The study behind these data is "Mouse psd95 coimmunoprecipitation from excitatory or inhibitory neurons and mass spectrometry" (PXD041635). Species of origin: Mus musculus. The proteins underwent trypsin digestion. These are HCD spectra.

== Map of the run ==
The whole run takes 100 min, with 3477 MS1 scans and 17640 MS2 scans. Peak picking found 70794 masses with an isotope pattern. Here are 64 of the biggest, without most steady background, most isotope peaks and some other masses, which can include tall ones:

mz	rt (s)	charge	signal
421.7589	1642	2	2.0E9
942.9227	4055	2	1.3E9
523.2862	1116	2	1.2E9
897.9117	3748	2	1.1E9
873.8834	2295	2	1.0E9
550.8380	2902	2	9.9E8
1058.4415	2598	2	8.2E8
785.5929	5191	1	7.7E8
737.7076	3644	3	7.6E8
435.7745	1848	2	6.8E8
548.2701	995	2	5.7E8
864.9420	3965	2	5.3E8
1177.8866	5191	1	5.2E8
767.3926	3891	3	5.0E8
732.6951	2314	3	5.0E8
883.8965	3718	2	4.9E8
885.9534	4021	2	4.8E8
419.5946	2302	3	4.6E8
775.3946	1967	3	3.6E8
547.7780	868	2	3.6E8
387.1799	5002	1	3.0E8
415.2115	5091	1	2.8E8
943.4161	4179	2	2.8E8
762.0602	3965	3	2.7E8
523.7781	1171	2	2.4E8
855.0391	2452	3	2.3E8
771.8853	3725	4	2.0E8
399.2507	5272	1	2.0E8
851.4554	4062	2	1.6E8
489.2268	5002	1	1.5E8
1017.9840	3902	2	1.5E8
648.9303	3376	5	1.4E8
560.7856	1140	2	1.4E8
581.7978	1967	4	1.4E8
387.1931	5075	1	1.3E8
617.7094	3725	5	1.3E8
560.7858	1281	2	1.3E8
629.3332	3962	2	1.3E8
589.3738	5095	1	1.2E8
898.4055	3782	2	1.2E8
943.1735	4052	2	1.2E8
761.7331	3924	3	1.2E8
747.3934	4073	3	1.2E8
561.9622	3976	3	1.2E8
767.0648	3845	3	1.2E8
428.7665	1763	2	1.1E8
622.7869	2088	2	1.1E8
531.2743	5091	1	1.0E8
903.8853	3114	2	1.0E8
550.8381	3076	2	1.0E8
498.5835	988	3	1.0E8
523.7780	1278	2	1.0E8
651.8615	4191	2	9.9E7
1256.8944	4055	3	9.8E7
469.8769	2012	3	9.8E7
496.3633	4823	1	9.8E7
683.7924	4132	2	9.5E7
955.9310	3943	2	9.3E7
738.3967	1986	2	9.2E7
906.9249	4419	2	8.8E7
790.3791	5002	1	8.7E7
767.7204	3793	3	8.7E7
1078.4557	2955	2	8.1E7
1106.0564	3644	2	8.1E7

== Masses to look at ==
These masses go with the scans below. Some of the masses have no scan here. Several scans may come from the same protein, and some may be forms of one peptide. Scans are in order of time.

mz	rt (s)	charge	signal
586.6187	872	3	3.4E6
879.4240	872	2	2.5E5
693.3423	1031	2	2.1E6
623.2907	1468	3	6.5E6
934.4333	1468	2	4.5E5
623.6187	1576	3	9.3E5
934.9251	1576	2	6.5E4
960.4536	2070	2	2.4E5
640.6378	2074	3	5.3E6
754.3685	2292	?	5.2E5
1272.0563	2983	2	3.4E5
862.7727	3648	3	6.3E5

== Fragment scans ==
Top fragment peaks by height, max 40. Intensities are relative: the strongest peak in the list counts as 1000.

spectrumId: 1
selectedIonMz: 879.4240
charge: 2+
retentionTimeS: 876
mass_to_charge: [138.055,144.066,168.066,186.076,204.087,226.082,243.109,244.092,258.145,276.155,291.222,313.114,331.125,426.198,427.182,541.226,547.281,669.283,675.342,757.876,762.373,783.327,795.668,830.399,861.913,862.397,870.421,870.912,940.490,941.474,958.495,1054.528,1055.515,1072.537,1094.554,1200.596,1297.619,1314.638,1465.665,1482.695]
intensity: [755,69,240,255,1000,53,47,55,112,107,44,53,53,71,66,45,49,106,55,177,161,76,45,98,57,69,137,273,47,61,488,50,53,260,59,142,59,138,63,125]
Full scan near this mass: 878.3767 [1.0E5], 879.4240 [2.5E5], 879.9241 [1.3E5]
Top candidate: QDSLNQNPVSQRDEK (confidence 0.99)
Fragment assignments: b2-H2O+ (226.082), NQ internal (243.109), b2+ (244.092), y2-H2O+ (258.145), y2+ (276.155), b3-H2O+ (313.114), b3+ (331.125), b4-H2O+ (426.198), b4-NH3+ (427.182), b5-NH3+ (541.226), y4+ (547.281), b6-NH3+ (669.283), y5+ (675.342), y13++ (757.876), y6+ (762.373), b7-NH3+ (783.327), prec-H2O++ (870.421), prec-NH3++ (870.912), y8-H2O+ (940.490), y8-NH3+ (941.474), y8+ (958.495), y9-H2O+ (1054.528), y9-NH3+ (1055.515), y9+ (1072.537), y10+ (1200.596), y11-NH3+ (1297.619), y11+ (1314.638), b13-NH3+ (1465.665), b13+ (1482.695)

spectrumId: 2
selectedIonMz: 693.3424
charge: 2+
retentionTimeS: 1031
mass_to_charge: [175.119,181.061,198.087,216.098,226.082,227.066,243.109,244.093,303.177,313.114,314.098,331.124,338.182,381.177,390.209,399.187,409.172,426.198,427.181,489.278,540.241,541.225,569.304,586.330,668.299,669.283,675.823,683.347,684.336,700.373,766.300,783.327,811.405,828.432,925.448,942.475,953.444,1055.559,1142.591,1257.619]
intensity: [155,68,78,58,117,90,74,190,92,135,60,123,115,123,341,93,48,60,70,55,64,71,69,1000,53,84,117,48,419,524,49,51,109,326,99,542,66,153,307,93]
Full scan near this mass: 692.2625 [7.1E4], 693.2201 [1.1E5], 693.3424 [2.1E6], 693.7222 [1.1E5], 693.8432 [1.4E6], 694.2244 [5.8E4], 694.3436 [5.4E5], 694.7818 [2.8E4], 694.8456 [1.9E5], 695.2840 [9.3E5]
Relative to scan 1, this peptide measures about 372.16 Da lighter. The peaks in common include scan 1's b2+ and b3+. Shifted by that mass: that scan's y4+ to 175.119 (y1+ here), y5+ to 303.177 (y2+ here), y6+ to 390.209 (y3+ here), y8+ to 586.330 (y5+ here), y9+ to 700.373 (y6+ here).
Top candidate: QDSLNQNPVSQR (confidence 0.99)
Fragment assignments: y1+ (175.119), a2+ (216.098), b2-H2O+ (226.082), b2-NH3+ (227.066), NQ internal (243.109), b2+ (244.093), y2+ (303.177), b3-H2O+ (313.114), b3-NH3+ (314.098), b3+ (331.124), y3+ (390.209), b4-H2O+ (426.198), b4-NH3+ (427.181), y4+ (489.278), b5-H2O+ (540.241), b5-NH3+ (541.225), y5-NH3+ (569.304), y5+ (586.330), b6-H2O+ (668.299), b6-NH3+ (669.283), y6-NH3+ (683.347), prec-H2O++ (684.336), y6+ (700.373), b7-NH3+ (783.327), y7-NH3+ (811.405), y7+ (828.432), y8-NH3+ (925.448), y8+ (942.475), y9+ (1055.559), y10+ (1142.591), y11+ (1257.619)

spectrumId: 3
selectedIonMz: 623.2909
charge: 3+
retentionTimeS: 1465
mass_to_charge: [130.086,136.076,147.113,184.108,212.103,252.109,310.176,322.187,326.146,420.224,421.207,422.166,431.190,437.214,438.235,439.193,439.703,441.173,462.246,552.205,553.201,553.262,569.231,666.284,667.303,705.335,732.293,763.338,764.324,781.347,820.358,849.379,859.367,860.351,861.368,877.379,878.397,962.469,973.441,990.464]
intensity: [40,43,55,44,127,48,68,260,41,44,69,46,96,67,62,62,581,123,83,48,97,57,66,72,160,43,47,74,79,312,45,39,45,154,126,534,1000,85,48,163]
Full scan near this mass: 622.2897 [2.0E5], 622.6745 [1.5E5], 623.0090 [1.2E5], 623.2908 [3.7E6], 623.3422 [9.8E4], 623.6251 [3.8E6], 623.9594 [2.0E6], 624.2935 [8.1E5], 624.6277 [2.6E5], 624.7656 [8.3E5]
Top candidate: NPLHNEDGLPNNDQYK (confidence 0.99)
Fragment assignments: y1-NH3+ (130.086), immonium Y (136.076), y1+ (147.113), a2+ (184.108), b2+ (212.103), HN internal (252.109), y2+ (310.176), PNN internal (326.146), y3-H2O+ (420.224), y3-NH3+ (421.207), y7-NH3++ (431.190), y3+ (438.235), b8++ (439.193), y7++ (439.703), PNND internal (441.173), b4+ (462.246), y4+ (553.262), PNNDQ internal (569.231), y5+ (667.303), b6+ (705.335), PNNDQY internal (732.293), y6-H2O+ (763.338), y6-NH3+ (764.324), y6+ (781.347), b7+ (820.358), a8+ (849.379), b8-H2O+ (859.367), b8-NH3+ (860.351), b8+ (877.379), y7+ (878.397), a9+ (962.469), b9-NH3+ (973.441), b9+ (990.464)

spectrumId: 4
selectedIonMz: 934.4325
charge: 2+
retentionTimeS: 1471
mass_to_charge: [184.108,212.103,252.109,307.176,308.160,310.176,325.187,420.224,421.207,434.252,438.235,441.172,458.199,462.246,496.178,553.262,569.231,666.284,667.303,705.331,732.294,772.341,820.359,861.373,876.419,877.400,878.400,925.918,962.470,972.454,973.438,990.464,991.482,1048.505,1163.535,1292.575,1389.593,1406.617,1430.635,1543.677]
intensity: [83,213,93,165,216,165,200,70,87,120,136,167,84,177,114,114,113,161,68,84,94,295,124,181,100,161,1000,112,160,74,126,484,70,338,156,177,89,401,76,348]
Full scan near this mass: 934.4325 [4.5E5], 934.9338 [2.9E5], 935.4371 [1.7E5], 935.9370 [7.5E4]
Same neutral mass as scan 3, at another charge and at about the same time. The peaks in common include that scan's b6+, b7+, b9+, y2+, y3+, y4+, y5+ and y7+.
Top candidate: NPLHNEDGLPNNDQYK (confidence 0.99)
Fragment assignments: a2+ (184.108), b2+ (212.103), HN internal (252.109), b3-H2O+ (307.176), b3-NH3+ (308.160), y2+ (310.176), b3+ (325.187), y3-H2O+ (420.224), y3-NH3+ (421.207), a4+ (434.252), y3+ (438.235), PNND internal (441.172), b4+ (462.246), HNED internal (496.178), y4+ (553.262), PNNDQ internal (569.231), y5+ (667.303), b6+ (705.331), PNNDQY internal (732.294), y13++ (772.341), b7+ (820.359), b15++ (861.373), y7+ (878.400), prec-NH3++ (925.918), a9+ (962.470), b9-H2O+ (972.454), b9-NH3+ (973.438), b9+ (990.464), y8+ (991.482), y9+ (1048.505), y10+ (1163.535), y11+ (1292.575), y12-NH3+ (1389.593), y12+ (1406.617), b13+ (1430.635), y13+ (1543.677)

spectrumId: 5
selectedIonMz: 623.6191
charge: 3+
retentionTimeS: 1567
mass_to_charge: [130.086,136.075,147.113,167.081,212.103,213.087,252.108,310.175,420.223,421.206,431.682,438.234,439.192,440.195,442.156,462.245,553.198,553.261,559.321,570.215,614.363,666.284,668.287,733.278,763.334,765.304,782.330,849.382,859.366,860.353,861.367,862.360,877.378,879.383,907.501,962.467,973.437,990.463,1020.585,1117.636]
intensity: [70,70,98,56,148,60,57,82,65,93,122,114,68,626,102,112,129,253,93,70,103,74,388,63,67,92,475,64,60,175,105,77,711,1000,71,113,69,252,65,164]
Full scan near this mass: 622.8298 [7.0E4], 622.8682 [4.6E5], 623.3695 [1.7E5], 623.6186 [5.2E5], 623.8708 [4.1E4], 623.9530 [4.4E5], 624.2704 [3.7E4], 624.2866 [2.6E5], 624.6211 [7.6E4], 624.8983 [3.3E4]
Compared with scan 3, this peptide measures about 0.98 Da heavier. Recurring here: that scan's b4+, b8+, b8++, b9+, y1+, y2+, y3+ and y4+. Shifted by that mass, divided by the ion's charge: scan 3's y5+ to 668.287, y6+ to 782.330, y7+ to 879.383, y7++ to 440.195.
Top candidate: NPLHNEDGLPNN[Deamidated]DQYK (confidence 0.90); or NPLHNEDGLPN[Deamidated]NDQYK (confidence 0.10)
Fragment assignments, assuming the first: y1-NH3+ (130.086), immonium Y (136.075), y1+ (147.113), b2+ (212.103), HN internal (252.108), y2+ (310.175), y3-H2O+ (420.223), y3-NH3+ (421.206), y7-NH3++ (431.682), y3+ (438.234), b8++ (439.192), y7++ (440.195), PNN[Deamidated]D internal (442.156), b4+ (462.245), y4+ (553.261), PNN[Deamidated]DQ internal (570.215), y5+ (668.287), PNN[Deamidated]DQY internal (733.278), y6-NH3+ (765.304), y6+ (782.330), a8+ (849.382), b8-H2O+ (859.366), b8-NH3+ (860.353), y7-H2O+ (861.367), y7-NH3+ (862.360), b8+ (877.378), y7+ (879.383), a9+ (962.467), b9-NH3+ (973.437), b9+ (990.463)

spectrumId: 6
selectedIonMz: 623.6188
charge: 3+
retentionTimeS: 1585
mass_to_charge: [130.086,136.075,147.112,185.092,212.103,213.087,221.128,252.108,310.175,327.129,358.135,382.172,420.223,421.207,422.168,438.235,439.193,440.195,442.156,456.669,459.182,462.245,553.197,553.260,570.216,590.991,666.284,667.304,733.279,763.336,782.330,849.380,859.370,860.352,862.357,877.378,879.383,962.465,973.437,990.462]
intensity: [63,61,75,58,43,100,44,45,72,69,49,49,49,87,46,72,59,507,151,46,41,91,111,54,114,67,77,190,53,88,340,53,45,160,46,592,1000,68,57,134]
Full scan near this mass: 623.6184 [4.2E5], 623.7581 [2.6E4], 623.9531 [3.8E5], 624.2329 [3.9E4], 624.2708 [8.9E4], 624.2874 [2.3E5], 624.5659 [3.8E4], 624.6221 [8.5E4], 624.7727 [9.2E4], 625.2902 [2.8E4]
The same precursor as scan 5 and at about the same time. A modification may sit on another residue here, which would move the fragments between the two sites. Shared peaks include scan 5's b9+, y1+, y2+, y3+, y4+, y6+, y7+ and y7++.
Top candidate: NPLHNEDGLPN[Deamidated]NDQYK (confidence 0.85); or NPLHNEDGLPNN[Deamidated]DQYK (confidence 0.10)
Fragment assignments, assuming the first: y1-NH3+ (130.086), immonium Y (136.075), y1+ (147.112), PN[Deamidated]-CO internal (185.092), b2+ (212.103), PN[Deamidated] internal (213.087), HN internal (252.108), y2+ (310.175), PN[Deamidated]N internal (327.129), NDQ internal (358.135), y3-H2O+ (420.223), y3-NH3+ (421.207), y3+ (438.235), b8++ (439.193), y7++ (440.195), PN[Deamidated]ND internal (442.156), b4+ (462.245), y4+ (553.260), PN[Deamidated]NDQ internal (570.216), y5+ (667.304), PN[Deamidated]NDQY internal (733.279), y6+ (782.330), a8+ (849.380), b8-H2O+ (859.370), b8-NH3+ (860.352), y7-NH3+ (862.357), b8+ (877.378), y7+ (879.383), a9+ (962.465), b9-NH3+ (973.437), b9+ (990.462)

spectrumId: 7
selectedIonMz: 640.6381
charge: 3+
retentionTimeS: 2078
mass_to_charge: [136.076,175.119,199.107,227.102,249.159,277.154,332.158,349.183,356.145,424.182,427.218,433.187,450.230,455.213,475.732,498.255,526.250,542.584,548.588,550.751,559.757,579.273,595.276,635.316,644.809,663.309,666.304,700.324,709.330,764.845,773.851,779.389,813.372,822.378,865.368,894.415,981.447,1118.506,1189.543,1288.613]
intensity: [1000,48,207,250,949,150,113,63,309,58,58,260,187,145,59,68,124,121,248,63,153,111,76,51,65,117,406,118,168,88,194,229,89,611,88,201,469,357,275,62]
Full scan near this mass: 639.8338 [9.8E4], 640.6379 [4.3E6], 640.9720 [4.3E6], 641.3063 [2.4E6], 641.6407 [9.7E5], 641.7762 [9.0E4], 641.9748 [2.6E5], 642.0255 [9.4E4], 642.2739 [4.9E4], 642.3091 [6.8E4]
Top candidate: YLPEEVAHSDISETSSR (confidence 0.99)
Fragment assignments: immonium Y (136.076), y1+ (175.119), PE-CO internal (199.107), PE internal (227.102), a2+ (249.159), b2+ (277.154), y3-NH3+ (332.158), y3+ (349.183), PEE internal (356.145), y4+ (450.230), PEEV internal (455.213), PEEVA internal (526.250), y15+++ (548.588), y10-H2O++ (550.751), y10++ (559.757), y5+ (579.273), y11++ (595.276), y12++ (644.809), PEEVAH internal (663.309), y6+ (666.304), y13-H2O++ (700.324), y13++ (709.330), y14-H2O++ (764.845), y14++ (773.851), y7+ (779.389), y15-H2O++ (813.372), y15++ (822.378), y8+ (894.415), y9+ (981.447), y10+ (1118.506), y11+ (1189.543), y12+ (1288.613)

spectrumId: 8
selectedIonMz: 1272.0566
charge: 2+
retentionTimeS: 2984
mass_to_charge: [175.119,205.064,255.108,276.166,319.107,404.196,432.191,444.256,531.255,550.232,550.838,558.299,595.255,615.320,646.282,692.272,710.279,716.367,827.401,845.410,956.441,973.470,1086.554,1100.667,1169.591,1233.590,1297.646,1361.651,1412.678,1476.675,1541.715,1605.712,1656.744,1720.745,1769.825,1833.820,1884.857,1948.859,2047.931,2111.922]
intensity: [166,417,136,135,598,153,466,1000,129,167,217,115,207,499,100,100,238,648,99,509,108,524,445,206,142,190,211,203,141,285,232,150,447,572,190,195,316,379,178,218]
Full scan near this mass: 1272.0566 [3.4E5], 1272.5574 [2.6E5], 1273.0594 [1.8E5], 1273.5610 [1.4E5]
Top candidate: M[Oxidation]GNLYDIDEDQM[Oxidation]LQETGNPATR (confidence 0.99)
Fragment assignments: y1+ (175.119), b2+ (205.064), b3-CH4SO+ (255.108), y2+ (276.166), b3+ (319.107), a4+ (404.196), b4+ (432.191), y4+ (444.256), b5-CH4SO+ (531.255), y5+ (558.299), b5+ (595.255), y6+ (615.320), b6-CH4SO+ (646.282), b6-H2O+ (692.272), b6+ (710.279), y7+ (716.367), y8-H2O+ (827.401), y8+ (845.410), y9-NH3+ (956.441), y9+ (973.470), y10+ (1086.554), y11-CH4SO+ (1169.591), y11+ (1233.590), y12-CH4SO+ (1297.646), y12+ (1361.651), y13-CH4SO+ (1412.678), y13+ (1476.675), y14-CH4SO+ (1541.715), y14+ (1605.712), y15-CH4SO+ (1656.744), y15+ (1720.745), y16-CH4SO+ (1769.825), y16+ (1833.820), y17-CH4SO+ (1884.857), y17+ (1948.859), y18-CH4SO+ (2047.931), y18+ (2111.922)

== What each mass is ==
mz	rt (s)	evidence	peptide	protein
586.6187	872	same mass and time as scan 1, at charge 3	QDSLNQNPVSQRDEK	Grin2a
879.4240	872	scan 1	QDSLNQNPVSQRDEK	Grin2a
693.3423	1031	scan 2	QDSLNQNPVSQR	Grin2a
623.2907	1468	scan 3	NPLHNEDGLPNNDQYK	Grin2a
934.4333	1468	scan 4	NPLHNEDGLPNNDQYK	Grin2a
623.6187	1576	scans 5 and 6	NPLHNEDGLPNN[Deamidated]DQYK (site uncertain)	Grin2a
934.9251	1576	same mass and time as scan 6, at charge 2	NPLHNEDGLPN[Deamidated]NDQYK (site uncertain)	Grin2a
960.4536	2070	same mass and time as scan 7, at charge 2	YLPEEVAHSDISETSSR	Grin2a
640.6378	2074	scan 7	YLPEEVAHSDISETSSR	Grin2a
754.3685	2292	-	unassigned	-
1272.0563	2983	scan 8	M[Oxidation]GNLYDIDEDQM[Oxidation]LQETGNPATR	Grin2a
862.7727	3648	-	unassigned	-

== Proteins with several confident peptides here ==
- Scans 1, 2, 3, 4, 5, 6, 7 and 8: 5 peptides of Glutamate receptor ionotropic, NMDA 2A (Grin2a, P35436). These scans cover residues 1023-1037, 1051-1067, 1170-1185 and 1242-1263 of its 1464 residues.